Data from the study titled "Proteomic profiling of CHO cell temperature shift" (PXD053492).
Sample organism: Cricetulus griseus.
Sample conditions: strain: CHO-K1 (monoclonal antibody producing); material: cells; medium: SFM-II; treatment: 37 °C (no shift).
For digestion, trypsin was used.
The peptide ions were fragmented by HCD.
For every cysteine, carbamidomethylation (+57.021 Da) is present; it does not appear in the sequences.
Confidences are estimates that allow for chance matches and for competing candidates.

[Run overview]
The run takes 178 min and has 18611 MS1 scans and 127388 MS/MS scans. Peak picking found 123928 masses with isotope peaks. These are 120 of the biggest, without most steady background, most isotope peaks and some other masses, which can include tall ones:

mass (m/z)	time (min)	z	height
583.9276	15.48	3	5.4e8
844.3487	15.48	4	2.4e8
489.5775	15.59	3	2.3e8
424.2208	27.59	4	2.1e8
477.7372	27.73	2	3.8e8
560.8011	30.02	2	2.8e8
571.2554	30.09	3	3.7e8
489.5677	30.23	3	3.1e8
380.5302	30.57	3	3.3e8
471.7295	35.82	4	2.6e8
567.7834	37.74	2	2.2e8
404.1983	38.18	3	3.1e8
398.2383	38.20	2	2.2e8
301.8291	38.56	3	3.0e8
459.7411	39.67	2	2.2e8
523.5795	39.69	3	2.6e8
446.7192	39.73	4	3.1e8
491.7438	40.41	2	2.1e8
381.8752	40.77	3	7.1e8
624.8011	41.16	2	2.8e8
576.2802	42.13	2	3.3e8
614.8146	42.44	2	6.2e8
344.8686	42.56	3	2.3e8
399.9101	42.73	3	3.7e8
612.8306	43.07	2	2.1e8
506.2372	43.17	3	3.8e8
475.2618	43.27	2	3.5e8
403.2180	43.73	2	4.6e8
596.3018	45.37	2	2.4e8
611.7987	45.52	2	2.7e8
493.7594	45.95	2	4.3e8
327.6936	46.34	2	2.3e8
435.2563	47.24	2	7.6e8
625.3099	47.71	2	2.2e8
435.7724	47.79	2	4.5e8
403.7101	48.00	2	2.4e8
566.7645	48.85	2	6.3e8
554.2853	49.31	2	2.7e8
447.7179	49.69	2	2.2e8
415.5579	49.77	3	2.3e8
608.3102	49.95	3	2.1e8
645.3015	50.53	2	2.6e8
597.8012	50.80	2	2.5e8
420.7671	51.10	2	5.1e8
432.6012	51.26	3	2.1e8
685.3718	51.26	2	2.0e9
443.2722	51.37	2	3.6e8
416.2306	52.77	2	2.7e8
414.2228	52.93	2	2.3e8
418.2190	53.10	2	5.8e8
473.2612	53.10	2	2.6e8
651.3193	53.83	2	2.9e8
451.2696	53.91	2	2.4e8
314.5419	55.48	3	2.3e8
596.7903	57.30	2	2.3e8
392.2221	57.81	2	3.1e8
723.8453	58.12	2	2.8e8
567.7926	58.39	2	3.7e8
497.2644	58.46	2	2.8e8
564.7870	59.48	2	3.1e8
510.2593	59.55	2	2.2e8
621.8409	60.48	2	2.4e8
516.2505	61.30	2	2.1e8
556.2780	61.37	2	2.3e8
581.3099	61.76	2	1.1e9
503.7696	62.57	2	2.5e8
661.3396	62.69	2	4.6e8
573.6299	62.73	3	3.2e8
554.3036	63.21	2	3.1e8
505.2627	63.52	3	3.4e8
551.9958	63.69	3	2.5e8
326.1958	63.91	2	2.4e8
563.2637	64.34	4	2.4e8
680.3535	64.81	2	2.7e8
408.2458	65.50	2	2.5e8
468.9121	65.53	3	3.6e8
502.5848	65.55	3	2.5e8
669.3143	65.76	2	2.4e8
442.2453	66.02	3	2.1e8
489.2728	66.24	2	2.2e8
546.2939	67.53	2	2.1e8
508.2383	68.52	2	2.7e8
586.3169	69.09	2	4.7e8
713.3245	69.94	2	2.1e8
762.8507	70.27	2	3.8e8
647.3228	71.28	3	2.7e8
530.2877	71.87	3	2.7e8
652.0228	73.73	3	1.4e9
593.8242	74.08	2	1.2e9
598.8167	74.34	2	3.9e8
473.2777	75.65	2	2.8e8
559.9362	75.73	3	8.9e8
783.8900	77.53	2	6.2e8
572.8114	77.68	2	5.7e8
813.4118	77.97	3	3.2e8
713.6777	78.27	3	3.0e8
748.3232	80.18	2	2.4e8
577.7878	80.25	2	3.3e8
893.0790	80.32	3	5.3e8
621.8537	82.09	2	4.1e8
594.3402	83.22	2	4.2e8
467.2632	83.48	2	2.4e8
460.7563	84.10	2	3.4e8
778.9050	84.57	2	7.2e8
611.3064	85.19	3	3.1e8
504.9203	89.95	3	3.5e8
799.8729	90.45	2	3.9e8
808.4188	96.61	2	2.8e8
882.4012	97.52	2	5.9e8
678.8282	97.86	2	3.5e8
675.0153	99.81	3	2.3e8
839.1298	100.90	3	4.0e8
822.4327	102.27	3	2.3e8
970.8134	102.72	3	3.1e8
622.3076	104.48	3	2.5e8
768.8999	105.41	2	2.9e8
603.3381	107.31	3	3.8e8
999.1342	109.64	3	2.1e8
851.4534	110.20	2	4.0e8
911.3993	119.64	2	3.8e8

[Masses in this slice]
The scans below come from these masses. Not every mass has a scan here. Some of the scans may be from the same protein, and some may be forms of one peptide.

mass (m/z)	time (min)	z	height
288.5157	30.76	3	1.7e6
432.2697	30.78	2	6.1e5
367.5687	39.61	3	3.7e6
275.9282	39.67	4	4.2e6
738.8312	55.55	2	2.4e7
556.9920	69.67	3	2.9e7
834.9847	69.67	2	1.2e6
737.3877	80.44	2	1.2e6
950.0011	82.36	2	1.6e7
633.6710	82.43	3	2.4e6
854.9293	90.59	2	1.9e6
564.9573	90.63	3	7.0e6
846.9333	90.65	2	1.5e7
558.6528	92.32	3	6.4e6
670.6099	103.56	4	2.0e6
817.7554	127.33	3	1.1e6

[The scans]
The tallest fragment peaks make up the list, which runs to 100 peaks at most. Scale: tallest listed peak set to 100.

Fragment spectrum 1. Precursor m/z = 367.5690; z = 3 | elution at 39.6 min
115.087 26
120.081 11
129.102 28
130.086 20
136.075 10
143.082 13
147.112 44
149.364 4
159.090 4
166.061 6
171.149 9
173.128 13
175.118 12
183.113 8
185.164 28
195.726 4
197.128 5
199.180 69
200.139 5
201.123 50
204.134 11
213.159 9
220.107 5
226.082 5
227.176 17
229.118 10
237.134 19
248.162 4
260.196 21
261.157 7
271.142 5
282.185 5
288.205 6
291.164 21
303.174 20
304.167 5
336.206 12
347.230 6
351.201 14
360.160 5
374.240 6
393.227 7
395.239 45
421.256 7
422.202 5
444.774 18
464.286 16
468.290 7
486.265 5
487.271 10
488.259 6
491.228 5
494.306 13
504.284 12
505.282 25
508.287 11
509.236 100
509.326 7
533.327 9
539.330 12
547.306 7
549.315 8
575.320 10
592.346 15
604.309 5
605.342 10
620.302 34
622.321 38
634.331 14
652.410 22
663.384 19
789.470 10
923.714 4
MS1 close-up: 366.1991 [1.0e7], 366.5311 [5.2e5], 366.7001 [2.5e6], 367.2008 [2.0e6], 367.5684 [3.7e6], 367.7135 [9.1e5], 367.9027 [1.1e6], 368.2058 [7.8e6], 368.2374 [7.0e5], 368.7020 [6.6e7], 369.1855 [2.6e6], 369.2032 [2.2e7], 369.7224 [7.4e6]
Candidate: IVVHLAHALK
Confidence: 99%
From: Acetyl-CoA acetyltransferase, mitochondrial (Acat1, G3I0C8)
Labelled peaks: [(147.112, "y1"), (260.196, "y2"), (468.290, "y4"), (539.330, "y5"), (652.410, "y6"), (789.470, "y7"), (395.239, "y7++"), (444.774, "y8++"), (494.306, "y9++"), (213.159, "b2"), (421.256, "b8++"), (129.102, "y1-H2O"), (130.086, "y1-NH3"), (185.164, "a2")]

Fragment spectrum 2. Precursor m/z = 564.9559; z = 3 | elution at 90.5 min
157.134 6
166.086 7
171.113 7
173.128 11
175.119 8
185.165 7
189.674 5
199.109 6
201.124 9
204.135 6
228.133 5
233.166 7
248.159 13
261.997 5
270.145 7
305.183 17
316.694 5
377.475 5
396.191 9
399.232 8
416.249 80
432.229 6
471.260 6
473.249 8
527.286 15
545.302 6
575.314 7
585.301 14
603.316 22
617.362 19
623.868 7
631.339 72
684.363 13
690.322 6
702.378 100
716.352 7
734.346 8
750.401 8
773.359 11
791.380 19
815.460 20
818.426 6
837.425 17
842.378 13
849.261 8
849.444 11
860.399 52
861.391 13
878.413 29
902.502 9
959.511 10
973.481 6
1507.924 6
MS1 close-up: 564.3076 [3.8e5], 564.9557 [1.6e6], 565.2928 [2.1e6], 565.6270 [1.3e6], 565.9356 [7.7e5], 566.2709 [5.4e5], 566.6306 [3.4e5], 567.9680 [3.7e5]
Candidate: TPIGSFMGSLASQPATK
Confidence: 98%
From: Acetyl-CoA acetyltransferase, mitochondrial (Acat1, G3I0C8)
Labelled peaks: [(248.159, "y2"), (416.249, "y4"), (631.339, "y6"), (702.378, "y7"), (815.460, "y8"), (902.502, "y9"), (959.511, "y10"), (199.109, "b2"), (603.316, "b6"), (734.346, "b7"), (791.380, "b8"), (878.413, "b9"), (399.232, "y4-NH3"), (527.286, "y5-NH3"), (684.363, "y7-H2O"), (471.260, "y10-H2O++"), (585.301, "b6-H2O"), (716.352, "b7-H2O"), (773.359, "b8-H2O"), (860.399, "b9-H2O"), (973.481, "b10-H2O"), (171.113, "a2"), (575.314, "a6"), (173.128, "SL-CO internal"), (201.124, "SL internal"), (270.145, "PAT internal")]

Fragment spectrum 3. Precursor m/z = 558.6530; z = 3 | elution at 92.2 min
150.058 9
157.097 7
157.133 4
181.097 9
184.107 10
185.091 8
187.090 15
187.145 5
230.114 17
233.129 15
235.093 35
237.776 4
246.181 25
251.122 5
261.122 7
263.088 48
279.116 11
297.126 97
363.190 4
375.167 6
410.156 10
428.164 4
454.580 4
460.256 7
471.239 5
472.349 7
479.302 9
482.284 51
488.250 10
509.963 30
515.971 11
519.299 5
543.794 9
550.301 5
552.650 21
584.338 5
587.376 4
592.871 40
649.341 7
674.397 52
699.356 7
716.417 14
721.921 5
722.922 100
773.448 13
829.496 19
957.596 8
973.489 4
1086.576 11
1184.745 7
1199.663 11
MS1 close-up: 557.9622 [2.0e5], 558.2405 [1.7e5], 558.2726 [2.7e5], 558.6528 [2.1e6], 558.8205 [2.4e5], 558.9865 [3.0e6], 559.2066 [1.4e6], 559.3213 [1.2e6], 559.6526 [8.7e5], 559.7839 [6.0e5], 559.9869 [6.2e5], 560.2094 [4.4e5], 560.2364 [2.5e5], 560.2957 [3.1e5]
Candidate: GATPYGGIKLEDLIVK
Confidence: 99%
From: Acetyl-CoA acetyltransferase, mitochondrial (Acat1, G3I0C8)
Labelled peaks: [(246.181, "y2"), (472.349, "y4"), (587.376, "y5"), (716.417, "y6"), (829.496, "y7"), (957.596, "y8"), (479.302, "y8++"), (592.871, "y11++"), (674.397, "y12++"), (722.922, "y13++"), (482.284, "y13+++"), (773.448, "y14++"), (515.971, "y14+++"), (230.114, "b3"), (649.341, "b13-H2O++"), (552.650, "p-H2O+++"), (233.129, "PY-CO internal"), (261.122, "PY internal"), (375.167, "PYGG internal"), (488.250, "PYGGI internal")]

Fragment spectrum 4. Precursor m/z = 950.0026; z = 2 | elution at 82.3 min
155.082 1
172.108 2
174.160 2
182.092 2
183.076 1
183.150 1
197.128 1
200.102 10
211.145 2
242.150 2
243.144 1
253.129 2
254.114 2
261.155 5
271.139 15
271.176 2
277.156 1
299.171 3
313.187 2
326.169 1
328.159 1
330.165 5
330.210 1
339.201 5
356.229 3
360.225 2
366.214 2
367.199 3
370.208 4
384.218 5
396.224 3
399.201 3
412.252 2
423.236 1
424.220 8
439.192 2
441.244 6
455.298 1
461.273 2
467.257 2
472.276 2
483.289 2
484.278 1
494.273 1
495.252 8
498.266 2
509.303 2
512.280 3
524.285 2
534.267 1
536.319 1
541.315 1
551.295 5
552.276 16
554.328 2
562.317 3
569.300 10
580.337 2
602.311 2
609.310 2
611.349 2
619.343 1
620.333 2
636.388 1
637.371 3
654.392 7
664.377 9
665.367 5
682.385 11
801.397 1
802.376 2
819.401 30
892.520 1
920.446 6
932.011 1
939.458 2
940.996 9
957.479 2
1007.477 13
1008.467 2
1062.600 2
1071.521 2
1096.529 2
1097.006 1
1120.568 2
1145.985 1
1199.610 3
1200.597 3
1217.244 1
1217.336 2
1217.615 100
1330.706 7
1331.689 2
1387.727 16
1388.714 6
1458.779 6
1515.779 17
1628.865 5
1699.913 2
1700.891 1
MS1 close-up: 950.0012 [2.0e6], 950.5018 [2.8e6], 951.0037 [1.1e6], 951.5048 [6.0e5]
Candidate: QAALGAGLPISTPCTTVNK
Confidence: 99%
From: Acetyl-CoA acetyltransferase, mitochondrial (Acat1, G3I0C8)
Labelled peaks: [(261.155, "y2"), (360.225, "y3"), (461.273, "y4"), (562.317, "y5"), (819.401, "y7"), (920.446, "y8"), (1007.477, "y9"), (1120.568, "y10"), (1217.615, "y11"), (609.310, "y11++"), (1330.706, "y12"), (1387.727, "y13"), (1458.779, "y14"), (1515.779, "y15"), (1628.865, "y16"), (1699.913, "y17"), (200.102, "b2"), (271.139, "b3"), (384.218, "b4"), (441.244, "b5"), (512.280, "b6"), (569.300, "b7"), (682.385, "b8"), (892.520, "b10"), (801.397, "y7-H2O"), (802.376, "y7-NH3"), (1199.610, "y11-H2O"), (1200.597, "y11-NH3"), (182.092, "b2-H2O"), (183.076, "b2-NH3"), (253.129, "b3-H2O"), (254.114, "b3-NH3"), (366.214, "b4-H2O"), (367.199, "b4-NH3"), (423.236, "b5-H2O"), (424.220, "b5-NH3"), (494.273, "b6-H2O"), (495.252, "b6-NH3"), (551.295, "b7-H2O"), (552.276, "b7-NH3"), (664.377, "b8-H2O"), (665.367, "b8-NH3"), (1062.600, "b12-H2O"), (172.108, "a2"), (243.144, "a3"), (356.229, "a4"), (654.392, "a8"), (940.996, "p-H2O++"), (183.150, "LP-CO internal"), (211.145, "LP internal"), (242.150, "ALG internal"), (299.171, "LGAG internal"), (313.187, "AALG internal"), (339.201, "AGLP internal")]

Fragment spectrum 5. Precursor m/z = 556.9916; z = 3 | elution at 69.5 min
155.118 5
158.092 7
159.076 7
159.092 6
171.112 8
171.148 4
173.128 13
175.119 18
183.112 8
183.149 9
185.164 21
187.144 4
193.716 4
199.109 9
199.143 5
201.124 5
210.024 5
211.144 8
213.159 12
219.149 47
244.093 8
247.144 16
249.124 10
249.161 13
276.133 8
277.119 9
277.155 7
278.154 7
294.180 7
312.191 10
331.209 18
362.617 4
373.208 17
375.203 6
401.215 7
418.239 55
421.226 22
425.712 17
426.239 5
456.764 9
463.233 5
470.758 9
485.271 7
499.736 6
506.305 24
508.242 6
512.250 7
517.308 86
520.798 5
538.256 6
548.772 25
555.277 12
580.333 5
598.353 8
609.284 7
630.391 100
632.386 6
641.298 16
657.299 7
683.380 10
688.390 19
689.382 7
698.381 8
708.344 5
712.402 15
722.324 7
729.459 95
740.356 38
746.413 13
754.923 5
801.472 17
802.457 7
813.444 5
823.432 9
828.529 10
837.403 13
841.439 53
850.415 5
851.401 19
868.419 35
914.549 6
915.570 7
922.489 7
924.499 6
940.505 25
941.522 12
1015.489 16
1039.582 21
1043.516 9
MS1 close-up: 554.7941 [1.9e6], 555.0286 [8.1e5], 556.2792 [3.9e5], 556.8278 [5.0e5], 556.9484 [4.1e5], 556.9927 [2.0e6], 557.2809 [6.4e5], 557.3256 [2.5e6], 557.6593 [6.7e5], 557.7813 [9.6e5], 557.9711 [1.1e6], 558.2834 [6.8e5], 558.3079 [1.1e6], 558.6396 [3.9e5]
Candidate: ASKPTLNEVVIVSGVR
Confidence: 99%
From: Acetyl-CoA acetyltransferase, mitochondrial (Acat1, G3I0C8)
Labelled peaks: [(175.119, "y1"), (331.209, "y3"), (418.239, "y4"), (517.308, "y5"), (630.391, "y6"), (729.459, "y7"), (828.529, "y8"), (159.076, "b2"), (485.271, "b5"), (598.353, "b6"), (712.402, "b7"), (841.439, "b8"), (421.226, "b8++"), (940.505, "b9"), (470.758, "b9++"), (1039.582, "b10"), (158.092, "y1-NH3"), (401.215, "y4-NH3"), (823.432, "b8-H2O"), (922.489, "b9-H2O"), (689.382, "b14-H2O++"), (813.444, "a8"), (171.112, "PT-CO internal"), (171.148, "VV-CO internal"), (185.164, "VI-CO internal"), (199.109, "PT internal"), (199.143, "VV internal"), (213.159, "VI internal"), (244.093, "NE internal"), (294.180, "PTL-H2O internal"), (312.191, "PTL internal"), (555.277, "PTLNE internal")]

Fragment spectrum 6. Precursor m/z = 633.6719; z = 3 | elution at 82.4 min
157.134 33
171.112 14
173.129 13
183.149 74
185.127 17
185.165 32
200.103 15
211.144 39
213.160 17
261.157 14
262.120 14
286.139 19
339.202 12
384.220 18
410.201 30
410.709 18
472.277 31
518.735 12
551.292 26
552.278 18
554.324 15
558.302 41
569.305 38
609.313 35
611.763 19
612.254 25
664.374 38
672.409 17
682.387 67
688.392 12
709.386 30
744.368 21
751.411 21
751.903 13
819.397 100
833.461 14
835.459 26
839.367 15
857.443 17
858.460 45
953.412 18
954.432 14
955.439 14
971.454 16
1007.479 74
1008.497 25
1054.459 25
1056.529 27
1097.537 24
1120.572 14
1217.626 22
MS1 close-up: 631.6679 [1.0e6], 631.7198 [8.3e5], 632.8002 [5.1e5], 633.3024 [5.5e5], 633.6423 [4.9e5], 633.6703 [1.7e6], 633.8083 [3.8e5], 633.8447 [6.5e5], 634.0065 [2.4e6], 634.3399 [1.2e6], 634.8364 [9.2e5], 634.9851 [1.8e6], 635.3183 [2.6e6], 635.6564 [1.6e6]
The same neutral mass as scan 4, in a different charge state and at about the same time. Shared peaks include scan 4's b7, b8, y2, y7, y9, y10, y11 and y11++.
Candidate: QAALGAGLPISTPCTTVNK
Confidence: 90%
From: Acetyl-CoA acetyltransferase, mitochondrial (Acat1, G3I0C8)
Labelled peaks: [(261.157, "y2"), (819.397, "y7"), (410.201, "y7++"), (1007.479, "y9"), (1120.572, "y10"), (1217.626, "y11"), (609.313, "y11++"), (200.103, "b2"), (384.220, "b4"), (569.305, "b7"), (682.387, "b8"), (551.292, "b7-H2O"), (552.278, "b7-NH3"), (664.374, "b8-H2O"), (286.139, "STP internal"), (339.202, "AGLP internal")]

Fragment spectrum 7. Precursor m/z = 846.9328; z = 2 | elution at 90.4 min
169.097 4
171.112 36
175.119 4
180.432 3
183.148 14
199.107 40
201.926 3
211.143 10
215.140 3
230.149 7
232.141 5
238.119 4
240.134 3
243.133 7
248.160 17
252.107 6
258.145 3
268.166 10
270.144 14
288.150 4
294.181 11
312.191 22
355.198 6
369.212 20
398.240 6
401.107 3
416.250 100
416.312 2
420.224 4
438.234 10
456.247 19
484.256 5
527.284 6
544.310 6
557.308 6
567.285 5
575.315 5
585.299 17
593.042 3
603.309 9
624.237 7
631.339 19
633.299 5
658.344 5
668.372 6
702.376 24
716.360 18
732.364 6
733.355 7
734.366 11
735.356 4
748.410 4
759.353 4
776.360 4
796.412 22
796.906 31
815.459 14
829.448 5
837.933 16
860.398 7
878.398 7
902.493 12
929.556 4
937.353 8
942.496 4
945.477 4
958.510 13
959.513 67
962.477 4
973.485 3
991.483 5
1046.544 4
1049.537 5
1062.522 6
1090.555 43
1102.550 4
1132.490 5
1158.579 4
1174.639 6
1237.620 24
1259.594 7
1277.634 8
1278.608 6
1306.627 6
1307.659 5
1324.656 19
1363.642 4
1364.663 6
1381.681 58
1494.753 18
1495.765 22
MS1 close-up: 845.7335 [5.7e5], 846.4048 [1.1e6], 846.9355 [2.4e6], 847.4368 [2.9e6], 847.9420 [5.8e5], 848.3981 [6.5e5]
The same neutral mass as scan 2, in a different charge state and at about the same time. Shared peaks include that scan's b9, y2, y4, y6, y7, y8, y9 and y10.
Candidate: TPIGSFMGSLASQPATK
Confidence: 99%
From: Acetyl-CoA acetyltransferase, mitochondrial (Acat1, G3I0C8)
Labelled peaks: [(248.160, "y2"), (416.250, "y4"), (544.310, "y5"), (631.339, "y6"), (702.376, "y7"), (815.459, "y8"), (902.493, "y9"), (959.513, "y10"), (1090.555, "y11"), (1237.620, "y12"), (1324.656, "y13"), (1381.681, "y14"), (1494.753, "y15"), (796.412, "y16++"), (199.107, "b2"), (312.191, "b3"), (369.212, "b4"), (456.247, "b5"), (603.309, "b6"), (734.366, "b7"), (878.398, "b9"), (991.483, "b10"), (1062.522, "b11"), (1277.634, "b13"), (230.149, "y2-H2O"), (398.240, "y4-H2O"), (527.284, "y5-NH3"), (942.496, "y10-NH3"), (1306.627, "y13-H2O"), (1364.663, "y14-NH3"), (294.181, "b3-H2O"), (438.234, "b5-H2O"), (585.299, "b6-H2O"), (860.398, "b9-H2O"), (973.485, "b10-H2O"), (1259.594, "b13-H2O"), (171.112, "a2"), (575.315, "a6"), (837.933, "p-H2O++"), (169.097, "PA internal"), (183.148, "PI-CO internal"), (211.143, "PI internal"), (240.134, "IGS-H2O internal"), (258.145, "IGS internal"), (268.166, "PIG internal"), (270.144, "PAT internal"), (355.198, "PIGS internal"), (1495.765, "y15 13C")]

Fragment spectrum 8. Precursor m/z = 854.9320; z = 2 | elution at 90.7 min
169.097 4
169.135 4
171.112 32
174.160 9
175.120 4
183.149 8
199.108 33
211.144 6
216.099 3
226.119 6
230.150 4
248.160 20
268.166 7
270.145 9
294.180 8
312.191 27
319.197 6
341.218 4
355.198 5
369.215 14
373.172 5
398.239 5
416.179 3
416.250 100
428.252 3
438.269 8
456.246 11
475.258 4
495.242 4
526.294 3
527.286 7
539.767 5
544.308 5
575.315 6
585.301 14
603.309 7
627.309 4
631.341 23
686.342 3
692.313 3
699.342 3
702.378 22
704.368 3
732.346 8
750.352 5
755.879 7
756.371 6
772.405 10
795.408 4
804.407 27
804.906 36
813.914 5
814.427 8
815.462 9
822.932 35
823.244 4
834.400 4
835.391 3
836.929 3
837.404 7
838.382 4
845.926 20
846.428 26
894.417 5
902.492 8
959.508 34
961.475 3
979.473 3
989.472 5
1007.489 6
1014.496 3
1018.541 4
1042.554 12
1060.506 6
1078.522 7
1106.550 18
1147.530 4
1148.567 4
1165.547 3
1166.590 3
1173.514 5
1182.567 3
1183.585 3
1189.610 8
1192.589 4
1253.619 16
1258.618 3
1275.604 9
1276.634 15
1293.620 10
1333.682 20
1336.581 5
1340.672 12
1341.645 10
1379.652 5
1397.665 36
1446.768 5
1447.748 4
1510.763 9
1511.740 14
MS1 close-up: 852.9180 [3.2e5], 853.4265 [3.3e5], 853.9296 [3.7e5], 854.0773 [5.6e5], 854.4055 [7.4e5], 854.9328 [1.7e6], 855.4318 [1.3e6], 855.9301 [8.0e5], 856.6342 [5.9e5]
Against scan 7, this peptide measures about 16.00 Da heavier. Shared peaks include that scan's y2, y4, y5, y6, y7, y8, y9 and y10. Moved by the same mass: scan 7's b7 to 750.352, b10 to 1007.489, b11 to 1078.522, b13 to 1293.620, y11 to 1106.550.
Candidate: TPIGSFM(+15.99)GSLASQPATK
Confidence: 99%
From: Acetyl-CoA acetyltransferase, mitochondrial (Acat1, G3I0C8)
Labelled peaks: [(248.160, "y2"), (319.197, "y3"), (416.250, "y4"), (544.308, "y5"), (631.341, "y6"), (702.378, "y7"), (815.462, "y8"), (902.492, "y9"), (959.508, "y10"), (1106.550, "y11"), (1253.619, "y12"), (627.309, "y12++"), (1397.665, "y14"), (699.342, "y14++"), (1510.763, "y15"), (755.879, "y15++"), (804.407, "y16++"), (199.108, "b2"), (312.191, "b3"), (369.215, "b4"), (456.246, "b5"), (603.309, "b6"), (750.352, "b7"), (1007.489, "b10"), (1078.522, "b11"), (1165.547, "b12"), (1293.620, "b13"), (230.150, "y2-H2O"), (398.239, "y4-H2O"), (526.294, "y5-H2O"), (527.286, "y5-NH3"), (1042.554, "y11-CH4SO"), (1333.682, "y14-CH4SO"), (1379.652, "y14-H2O"), (772.405, "y16-CH4SO++"), (795.408, "y16-H2O++"), (294.180, "b3-H2O"), (585.301, "b6-H2O"), (732.346, "b7-H2O"), (989.472, "b10-H2O"), (1060.506, "b11-H2O"), (1275.604, "b13-H2O"), (171.112, "a2"), (341.218, "a4"), (428.252, "a5"), (575.315, "a6"), (822.932, "p-CH4SO++"), (845.926, "p-H2O++"), (846.428, "p-NH3++"), (169.097, "PA internal"), (183.149, "PI-CO internal"), (211.144, "PI internal"), (216.099, "SQ internal"), (226.119, "QP internal"), (268.166, "PIG internal"), (270.145, "PAT internal"), (355.198, "PIGS internal"), (804.906, "y16++ 13C")]

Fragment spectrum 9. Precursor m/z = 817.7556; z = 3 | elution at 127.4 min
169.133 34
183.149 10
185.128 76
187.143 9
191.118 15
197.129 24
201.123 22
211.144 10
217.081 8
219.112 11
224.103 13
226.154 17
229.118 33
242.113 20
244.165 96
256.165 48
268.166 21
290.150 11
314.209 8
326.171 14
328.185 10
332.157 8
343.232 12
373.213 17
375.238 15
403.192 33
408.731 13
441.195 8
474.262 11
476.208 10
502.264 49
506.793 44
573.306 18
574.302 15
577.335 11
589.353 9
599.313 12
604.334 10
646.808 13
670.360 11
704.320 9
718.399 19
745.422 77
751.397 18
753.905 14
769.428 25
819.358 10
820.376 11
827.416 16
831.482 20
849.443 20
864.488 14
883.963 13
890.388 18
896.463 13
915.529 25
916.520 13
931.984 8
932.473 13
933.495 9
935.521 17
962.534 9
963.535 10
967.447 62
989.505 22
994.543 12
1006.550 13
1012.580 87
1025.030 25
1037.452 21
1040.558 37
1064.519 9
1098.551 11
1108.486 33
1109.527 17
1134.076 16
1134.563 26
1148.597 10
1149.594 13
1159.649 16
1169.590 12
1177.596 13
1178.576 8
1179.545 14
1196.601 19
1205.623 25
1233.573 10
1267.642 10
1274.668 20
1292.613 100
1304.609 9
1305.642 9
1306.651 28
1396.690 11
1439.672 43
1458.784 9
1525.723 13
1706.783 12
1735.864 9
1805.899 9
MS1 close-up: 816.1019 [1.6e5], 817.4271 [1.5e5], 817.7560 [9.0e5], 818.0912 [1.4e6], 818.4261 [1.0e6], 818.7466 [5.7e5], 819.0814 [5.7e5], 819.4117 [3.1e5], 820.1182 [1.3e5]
Candidate: IAAFADAAVDPIDFPVAPAYAVPK with a sodium ion in place of a proton (+21.982 Da) (unlocalised)
Confidence: 90%
From: Acetyl-CoA acetyltransferase, mitochondrial (Acat1, G3I0C8)
Labelled peaks: [(244.165, "y2"), (343.232, "y3"), (577.335, "y5"), (745.422, "y7"), (373.213, "y7++"), (408.731, "y8++"), (915.529, "y9"), (1012.580, "y10"), (506.793, "y10++"), (1159.649, "y11"), (1274.668, "y12"), (896.463, "y17++"), (931.984, "y18++"), (989.505, "y19++"), (1098.551, "y21++"), (1134.076, "y22++"), (1169.590, "y23++"), (185.128, "b2"), (256.165, "b3"), (967.447, "b10"), (1177.596, "b12"), (1292.613, "b13"), (1439.672, "b14"), (226.154, "y2-H2O"), (1149.594, "a12"), (169.133, "PV-CO internal"), (183.149, "PI-CO internal"), (191.118, "AF-CO internal"), (197.129, "PV internal"), (201.123, "ID-CO internal"), (211.144, "PI internal"), (219.112, "AF internal"), (229.118, "ID internal"), (268.166, "PVA internal"), (290.150, "AAF internal"), (326.171, "PID internal"), (332.157, "PAY internal"), (502.264, "PAYAV internal")]

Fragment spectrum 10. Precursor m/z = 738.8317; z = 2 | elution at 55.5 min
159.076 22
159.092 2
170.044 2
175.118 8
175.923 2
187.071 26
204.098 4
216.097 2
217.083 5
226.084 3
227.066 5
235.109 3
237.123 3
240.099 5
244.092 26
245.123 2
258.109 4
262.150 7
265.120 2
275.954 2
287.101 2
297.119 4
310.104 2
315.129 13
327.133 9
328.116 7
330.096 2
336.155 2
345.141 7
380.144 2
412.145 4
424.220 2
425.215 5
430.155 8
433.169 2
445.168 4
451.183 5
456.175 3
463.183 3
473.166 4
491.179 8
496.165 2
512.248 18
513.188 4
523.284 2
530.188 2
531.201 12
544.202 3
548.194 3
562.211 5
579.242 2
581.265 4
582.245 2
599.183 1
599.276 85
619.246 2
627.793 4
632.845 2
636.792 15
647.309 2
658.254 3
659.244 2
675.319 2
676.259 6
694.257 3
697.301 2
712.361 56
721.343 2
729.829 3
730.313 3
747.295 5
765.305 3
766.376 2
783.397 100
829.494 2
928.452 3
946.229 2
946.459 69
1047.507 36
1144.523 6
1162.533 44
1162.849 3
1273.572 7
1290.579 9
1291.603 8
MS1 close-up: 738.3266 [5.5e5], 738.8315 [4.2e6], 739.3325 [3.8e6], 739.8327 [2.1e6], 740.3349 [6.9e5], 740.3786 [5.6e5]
Candidate: GEQDTYAISSYSR
Confidence: 99%
From: Acetyl-CoA acetyltransferase, mitochondrial (Acat1, G3I0C8)
Labelled peaks: [(175.118, "y1"), (262.150, "y2"), (425.215, "y3"), (512.248, "y4"), (599.276, "y5"), (712.361, "y6"), (783.397, "y7"), (946.459, "y8"), (1047.507, "y9"), (1162.533, "y10"), (1290.579, "y11"), (187.071, "b2"), (315.129, "b3"), (430.155, "b4"), (531.201, "b5"), (765.305, "b7"), (245.123, "y2-NH3"), (581.265, "y5-H2O"), (582.245, "y5-NH3"), (766.376, "y7-NH3"), (928.452, "y8-H2O"), (1144.523, "y10-H2O"), (1273.572, "y11-NH3"), (636.792, "y11-H2O++"), (297.119, "b3-H2O"), (412.145, "b4-H2O"), (513.188, "b5-H2O"), (676.259, "b6-H2O"), (747.295, "b7-H2O"), (159.076, "a2"), (729.829, "p-H2O++"), (730.313, "p-NH3++"), (216.097, "QD-CO internal"), (217.083, "DT internal"), (235.109, "YA internal"), (240.099, "EQ-H2O internal"), (244.092, "QD internal"), (258.109, "EQ internal"), (336.155, "TYA internal"), (345.141, "QDT internal"), (380.144, "DTY internal"), (451.183, "DTYA internal")]

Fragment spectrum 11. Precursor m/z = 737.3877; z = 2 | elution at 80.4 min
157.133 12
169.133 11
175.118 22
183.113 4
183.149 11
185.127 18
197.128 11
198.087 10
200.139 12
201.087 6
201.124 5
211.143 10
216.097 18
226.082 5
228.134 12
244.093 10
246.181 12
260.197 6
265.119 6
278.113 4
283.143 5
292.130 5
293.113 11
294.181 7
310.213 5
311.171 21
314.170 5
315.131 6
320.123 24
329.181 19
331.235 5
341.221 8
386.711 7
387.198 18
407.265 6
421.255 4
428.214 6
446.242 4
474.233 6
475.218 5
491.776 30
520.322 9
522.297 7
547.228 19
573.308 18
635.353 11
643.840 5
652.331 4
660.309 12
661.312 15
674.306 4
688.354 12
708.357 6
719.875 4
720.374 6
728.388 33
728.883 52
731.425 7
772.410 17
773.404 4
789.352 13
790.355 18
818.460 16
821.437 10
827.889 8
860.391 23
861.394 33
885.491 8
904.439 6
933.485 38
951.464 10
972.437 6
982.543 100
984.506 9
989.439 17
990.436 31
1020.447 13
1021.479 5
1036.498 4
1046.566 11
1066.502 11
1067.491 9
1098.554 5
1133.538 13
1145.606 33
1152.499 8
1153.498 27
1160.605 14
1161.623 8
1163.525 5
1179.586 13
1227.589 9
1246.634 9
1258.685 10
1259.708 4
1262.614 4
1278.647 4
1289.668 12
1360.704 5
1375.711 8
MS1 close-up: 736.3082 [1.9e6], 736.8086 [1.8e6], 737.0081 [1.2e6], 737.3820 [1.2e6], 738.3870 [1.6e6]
Candidate: IAENLDSSELAALK
Confidence: 99%
From: Caspase-8 (Casp8, B2CMK5)
Labelled peaks: [(260.197, "y2"), (331.235, "y3"), (731.425, "y7"), (818.460, "y8"), (933.485, "y9"), (1046.566, "y10"), (1160.605, "y11"), (1289.668, "y12"), (1360.704, "y13"), (185.127, "b2"), (314.170, "b3"), (428.214, "b4"), (157.133, "a2"), (728.388, "p-H2O++"), (728.883, "p-NH3++")]
Likely interfering peptide: DGFYEAELCPDR (2+, m/z 736.31): y1 175.118, b3 320.123, y3 387.198, y4 547.228, y5 660.309, y6 789.352, y7 860.391, y8 989.439, y9 1152.499

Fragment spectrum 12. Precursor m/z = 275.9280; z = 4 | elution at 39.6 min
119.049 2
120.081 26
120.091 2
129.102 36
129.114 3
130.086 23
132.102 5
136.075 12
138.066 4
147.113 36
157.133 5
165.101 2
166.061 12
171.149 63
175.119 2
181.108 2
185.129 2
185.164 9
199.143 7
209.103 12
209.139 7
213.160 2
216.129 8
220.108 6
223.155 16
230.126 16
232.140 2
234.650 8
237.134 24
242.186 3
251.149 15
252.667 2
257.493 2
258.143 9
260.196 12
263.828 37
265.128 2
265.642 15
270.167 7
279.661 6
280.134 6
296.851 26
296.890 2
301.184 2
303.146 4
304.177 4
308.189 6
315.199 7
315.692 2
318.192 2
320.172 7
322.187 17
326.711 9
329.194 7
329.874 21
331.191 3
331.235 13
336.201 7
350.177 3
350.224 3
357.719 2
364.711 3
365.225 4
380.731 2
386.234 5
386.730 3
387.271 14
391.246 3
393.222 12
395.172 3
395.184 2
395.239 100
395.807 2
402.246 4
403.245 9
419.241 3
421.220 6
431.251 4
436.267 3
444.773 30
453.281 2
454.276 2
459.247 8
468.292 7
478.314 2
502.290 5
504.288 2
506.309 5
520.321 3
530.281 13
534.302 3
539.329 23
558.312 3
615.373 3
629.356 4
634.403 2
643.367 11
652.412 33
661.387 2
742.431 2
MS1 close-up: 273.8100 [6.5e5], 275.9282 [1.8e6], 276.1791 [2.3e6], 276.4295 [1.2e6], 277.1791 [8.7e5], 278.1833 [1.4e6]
Same neutral mass as scan 1, in a different charge state and at about the same time. The peaks in common include scan 1's b2, y1, y2, y4, y5, y6, y7++ and y8++.
Candidate: IVVHLAHALK
Confidence: 99%
From: Acetyl-CoA acetyltransferase, mitochondrial (Acat1, G3I0C8)
Labelled peaks: [(147.113, "y1"), (260.196, "y2"), (331.235, "y3"), (468.292, "y4"), (234.650, "y4++"), (539.329, "y5"), (270.167, "y5++"), (652.412, "y6"), (326.711, "y6++"), (395.239, "y7++"), (263.828, "y7+++"), (444.773, "y8++"), (296.851, "y8+++"), (329.874, "y9+++"), (213.160, "b2"), (257.493, "b7+++"), (129.102, "y1-H2O"), (130.086, "y1-NH3"), (242.186, "y2-H2O"), (386.730, "y7-NH3++"), (185.164, "a2"), (157.133, "LA-CO internal"), (171.149, "VV-CO internal"), (181.108, "AH-CO internal"), (185.129, "LA internal"), (199.143, "VV internal"), (209.103, "AH internal"), (209.139, "VH-CO internal"), (223.155, "HL-CO internal"), (237.134, "VH internal"), (251.149, "HL internal"), (322.187, "HLA internal"), (336.201, "VVH internal"), (393.222, "LAHA internal"), (459.247, "HLAH internal")]

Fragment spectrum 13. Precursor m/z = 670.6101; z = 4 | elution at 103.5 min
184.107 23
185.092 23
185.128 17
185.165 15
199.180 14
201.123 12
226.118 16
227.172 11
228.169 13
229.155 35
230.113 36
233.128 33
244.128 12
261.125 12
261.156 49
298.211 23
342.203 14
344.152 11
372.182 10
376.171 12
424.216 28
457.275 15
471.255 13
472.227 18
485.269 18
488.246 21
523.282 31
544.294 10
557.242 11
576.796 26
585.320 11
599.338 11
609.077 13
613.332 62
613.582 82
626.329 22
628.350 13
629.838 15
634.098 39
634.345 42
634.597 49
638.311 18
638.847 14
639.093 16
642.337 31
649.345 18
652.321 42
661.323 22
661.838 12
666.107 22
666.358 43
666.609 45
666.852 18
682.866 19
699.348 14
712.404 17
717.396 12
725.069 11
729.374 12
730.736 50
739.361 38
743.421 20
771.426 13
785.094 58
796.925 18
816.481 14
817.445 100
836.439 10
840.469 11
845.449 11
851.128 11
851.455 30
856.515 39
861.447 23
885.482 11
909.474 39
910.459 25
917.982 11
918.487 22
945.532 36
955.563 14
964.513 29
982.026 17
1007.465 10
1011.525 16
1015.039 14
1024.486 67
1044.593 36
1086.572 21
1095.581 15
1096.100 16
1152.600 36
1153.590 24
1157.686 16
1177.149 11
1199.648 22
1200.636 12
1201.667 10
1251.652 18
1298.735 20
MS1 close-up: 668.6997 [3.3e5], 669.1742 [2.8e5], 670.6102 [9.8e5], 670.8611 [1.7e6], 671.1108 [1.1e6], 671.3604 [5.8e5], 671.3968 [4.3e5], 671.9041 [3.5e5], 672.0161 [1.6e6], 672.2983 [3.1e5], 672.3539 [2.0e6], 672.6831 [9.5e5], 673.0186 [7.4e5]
Compared with scan 3, this peptide measures about 1005.47 Da heavier. The peaks in common include scan 3's b3. Shifted by that mass, divided by the ion's charge: scan 3's y2 to 1251.652 (y11 here), y8++ to 982.026 (y17++ here), y12++ to 1177.149 (y21++ here), y13+++ to 817.445 (y22+++ here), y14+++ to 851.128 (y23+++ here).
Candidate: GATPYGGIKLEDLIVKDGLTDVYNK
Confidence: 99%
From: Acetyl-CoA acetyltransferase, mitochondrial (Acat1, G3I0C8)
Labelled peaks: [(261.156, "y2"), (424.216, "y3"), (523.282, "y4"), (638.311, "y5"), (739.361, "y6"), (909.474, "y8"), (1024.486, "y9"), (1152.600, "y10"), (576.796, "y10++"), (1251.652, "y11"), (626.329, "y11++"), (682.866, "y12++"), (796.925, "y14++"), (861.447, "y15++"), (917.982, "y16++"), (982.026, "y17++"), (730.736, "y20+++"), (1177.149, "y21++"), (785.094, "y21+++"), (817.445, "y22+++"), (613.332, "y22++++"), (851.128, "y23+++"), (230.113, "b3"), (845.449, "b9"), (544.294, "b11++"), (244.128, "y2-NH3"), (1007.465, "y9-NH3"), (472.227, "b5-H2O"), (699.348, "b8-H2O"), (471.255, "b10-NH3++"), (649.345, "b13-H2O++"), (666.107, "p-H2O++++"), (666.358, "p-NH3++++"), (342.203, "DLI internal"), (488.246, "PYGGI internal"), (613.582, "y22++++ 13C"), (666.609, "p-NH3++++ 13C"), (851.455, "y23+++ 13C"), (918.487, "y16++ 13C")]

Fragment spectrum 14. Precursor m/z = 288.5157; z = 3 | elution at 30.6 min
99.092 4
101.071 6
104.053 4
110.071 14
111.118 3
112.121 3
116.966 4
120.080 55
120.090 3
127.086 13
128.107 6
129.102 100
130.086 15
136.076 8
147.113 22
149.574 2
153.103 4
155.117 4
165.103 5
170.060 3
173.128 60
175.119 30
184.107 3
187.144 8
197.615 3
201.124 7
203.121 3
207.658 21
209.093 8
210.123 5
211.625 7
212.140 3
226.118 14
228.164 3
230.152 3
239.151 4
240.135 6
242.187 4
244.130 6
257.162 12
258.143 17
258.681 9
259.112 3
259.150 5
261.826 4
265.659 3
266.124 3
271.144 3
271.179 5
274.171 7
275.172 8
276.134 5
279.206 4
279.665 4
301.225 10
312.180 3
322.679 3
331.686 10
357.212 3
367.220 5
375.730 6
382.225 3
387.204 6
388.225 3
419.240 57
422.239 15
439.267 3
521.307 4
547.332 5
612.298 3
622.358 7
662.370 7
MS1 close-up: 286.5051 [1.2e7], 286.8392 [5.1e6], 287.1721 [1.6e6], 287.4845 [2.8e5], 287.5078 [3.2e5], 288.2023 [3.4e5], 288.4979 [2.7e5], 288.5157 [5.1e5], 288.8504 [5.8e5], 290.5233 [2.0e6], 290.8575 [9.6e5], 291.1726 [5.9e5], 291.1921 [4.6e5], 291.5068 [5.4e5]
Candidate: LKTVFQK
Confidence: 99%
From: Acetyl-CoA acetyltransferase, mitochondrial (Acat1, G3I0C8)
Labelled peaks: [(147.113, "y1"), (275.172, "y2"), (422.239, "y3"), (211.625, "y3++"), (521.307, "y4"), (622.358, "y5"), (375.730, "y6++"), (242.187, "b2"), (129.102, "y1-H2O"), (130.086, "y1-NH3"), (257.162, "y2-H2O"), (258.143, "y2-NH3"), (367.220, "y6-NH3++"), (101.071, "immonium Q"), (120.080, "immonium F")]

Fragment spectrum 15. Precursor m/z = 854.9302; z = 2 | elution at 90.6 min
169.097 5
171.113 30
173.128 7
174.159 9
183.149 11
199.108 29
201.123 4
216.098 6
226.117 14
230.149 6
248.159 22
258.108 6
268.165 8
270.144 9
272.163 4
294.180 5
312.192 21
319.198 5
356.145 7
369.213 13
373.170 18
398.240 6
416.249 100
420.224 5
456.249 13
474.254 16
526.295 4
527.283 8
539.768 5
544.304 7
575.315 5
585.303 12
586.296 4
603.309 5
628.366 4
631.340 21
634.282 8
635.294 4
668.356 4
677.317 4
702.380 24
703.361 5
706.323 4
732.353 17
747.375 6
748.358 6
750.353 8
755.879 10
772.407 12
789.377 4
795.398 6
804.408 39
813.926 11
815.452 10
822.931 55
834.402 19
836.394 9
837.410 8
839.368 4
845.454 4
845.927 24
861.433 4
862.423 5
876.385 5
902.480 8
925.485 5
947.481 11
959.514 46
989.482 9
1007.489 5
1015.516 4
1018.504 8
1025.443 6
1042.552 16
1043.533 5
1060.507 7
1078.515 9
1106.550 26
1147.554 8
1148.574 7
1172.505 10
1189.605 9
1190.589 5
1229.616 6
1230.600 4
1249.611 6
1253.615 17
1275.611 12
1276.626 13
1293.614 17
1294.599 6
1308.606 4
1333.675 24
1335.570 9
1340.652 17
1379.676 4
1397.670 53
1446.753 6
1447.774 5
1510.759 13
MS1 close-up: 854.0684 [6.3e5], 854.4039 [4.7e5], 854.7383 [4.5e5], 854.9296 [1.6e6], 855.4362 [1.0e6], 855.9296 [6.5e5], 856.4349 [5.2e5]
The same precursor as scan 8 and at about the same time. The peaks in common include that scan's y9, y10, y11, y12, y14, y15, y15++ and y16++.
Candidate: TPIGSFM(+15.99)GSLASQPATK
Confidence: 99%
From: Acetyl-CoA acetyltransferase, mitochondrial (Acat1, G3I0C8)
Labelled peaks: [(248.159, "y2"), (319.198, "y3"), (416.249, "y4"), (544.304, "y5"), (631.340, "y6"), (702.380, "y7"), (815.452, "y8"), (902.480, "y9"), (959.514, "y10"), (1106.550, "y11"), (1253.615, "y12"), (1340.652, "y13"), (1397.670, "y14"), (1510.759, "y15"), (755.879, "y15++"), (804.408, "y16++"), (199.108, "b2"), (312.192, "b3"), (369.213, "b4"), (456.249, "b5"), (603.309, "b6"), (750.353, "b7"), (1007.489, "b10"), (1078.515, "b11"), (1293.614, "b13"), (230.149, "y2-H2O"), (398.240, "y4-H2O"), (526.295, "y5-H2O"), (527.283, "y5-NH3"), (1042.552, "y11-CH4SO"), (1333.675, "y14-CH4SO"), (1379.676, "y14-H2O"), (1446.753, "y15-CH4SO"), (747.375, "y15-NH3++"), (772.407, "y16-CH4SO++"), (795.398, "y16-H2O++"), (294.180, "b3-H2O"), (585.303, "b6-H2O"), (876.385, "b9-H2O"), (989.482, "b10-H2O"), (1060.507, "b11-H2O"), (1147.554, "b12-H2O"), (1229.616, "b13-CH4SO"), (1275.611, "b13-H2O"), (171.113, "a2"), (575.315, "a6"), (822.931, "p-CH4SO++"), (845.927, "p-H2O++"), (169.097, "PA internal"), (173.128, "SL-CO internal"), (201.123, "SL internal"), (216.098, "SQ internal"), (226.117, "QP internal"), (268.165, "PIG internal"), (270.144, "PAT internal")]

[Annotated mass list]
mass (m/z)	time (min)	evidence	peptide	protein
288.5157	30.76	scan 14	LKTVFQK	Acat1
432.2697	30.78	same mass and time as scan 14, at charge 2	LKTVFQK	Acat1
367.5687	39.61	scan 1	IVVHLAHALK	Acat1
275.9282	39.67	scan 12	IVVHLAHALK	Acat1
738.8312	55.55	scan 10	GEQDTYAISSYSR	Acat1
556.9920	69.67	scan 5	ASKPTLNEVVIVSGVR	Acat1
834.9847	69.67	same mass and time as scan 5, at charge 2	ASKPTLNEVVIVSGVR	Acat1
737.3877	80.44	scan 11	IAENLDSSELAALK	Casp8
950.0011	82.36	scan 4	QAALGAGLPISTPCTTVNK	Acat1
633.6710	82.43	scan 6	QAALGAGLPISTPCTTVNK	Acat1
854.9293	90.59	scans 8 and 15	TPIGSFM(+15.99)GSLASQPATK	Acat1
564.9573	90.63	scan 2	TPIGSFMGSLASQPATK	Acat1
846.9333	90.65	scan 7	TPIGSFMGSLASQPATK	Acat1
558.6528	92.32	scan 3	GATPYGGIKLEDLIVK	Acat1
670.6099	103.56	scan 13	GATPYGGIKLEDLIVKDGLTDVYNK	Acat1
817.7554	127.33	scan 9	IAAFADAAVDPIDFPVAPAYAVPK plus a sodium ion in place of a proton (+21.982 Da), site not determined	Acat1

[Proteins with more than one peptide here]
- Scans 1, 2, 3, 4, 5, 6, 7, 8, 9, 10, 12, 13, 14 and 15: 9 peptides of Acetyl-CoA acetyltransferase, mitochondrial (Acat1, G3I0C8). These scans cover residues 31-63, 103-121, 163-187, 206-218, 264-270, 309-332 and 391-400 of its 424 residues.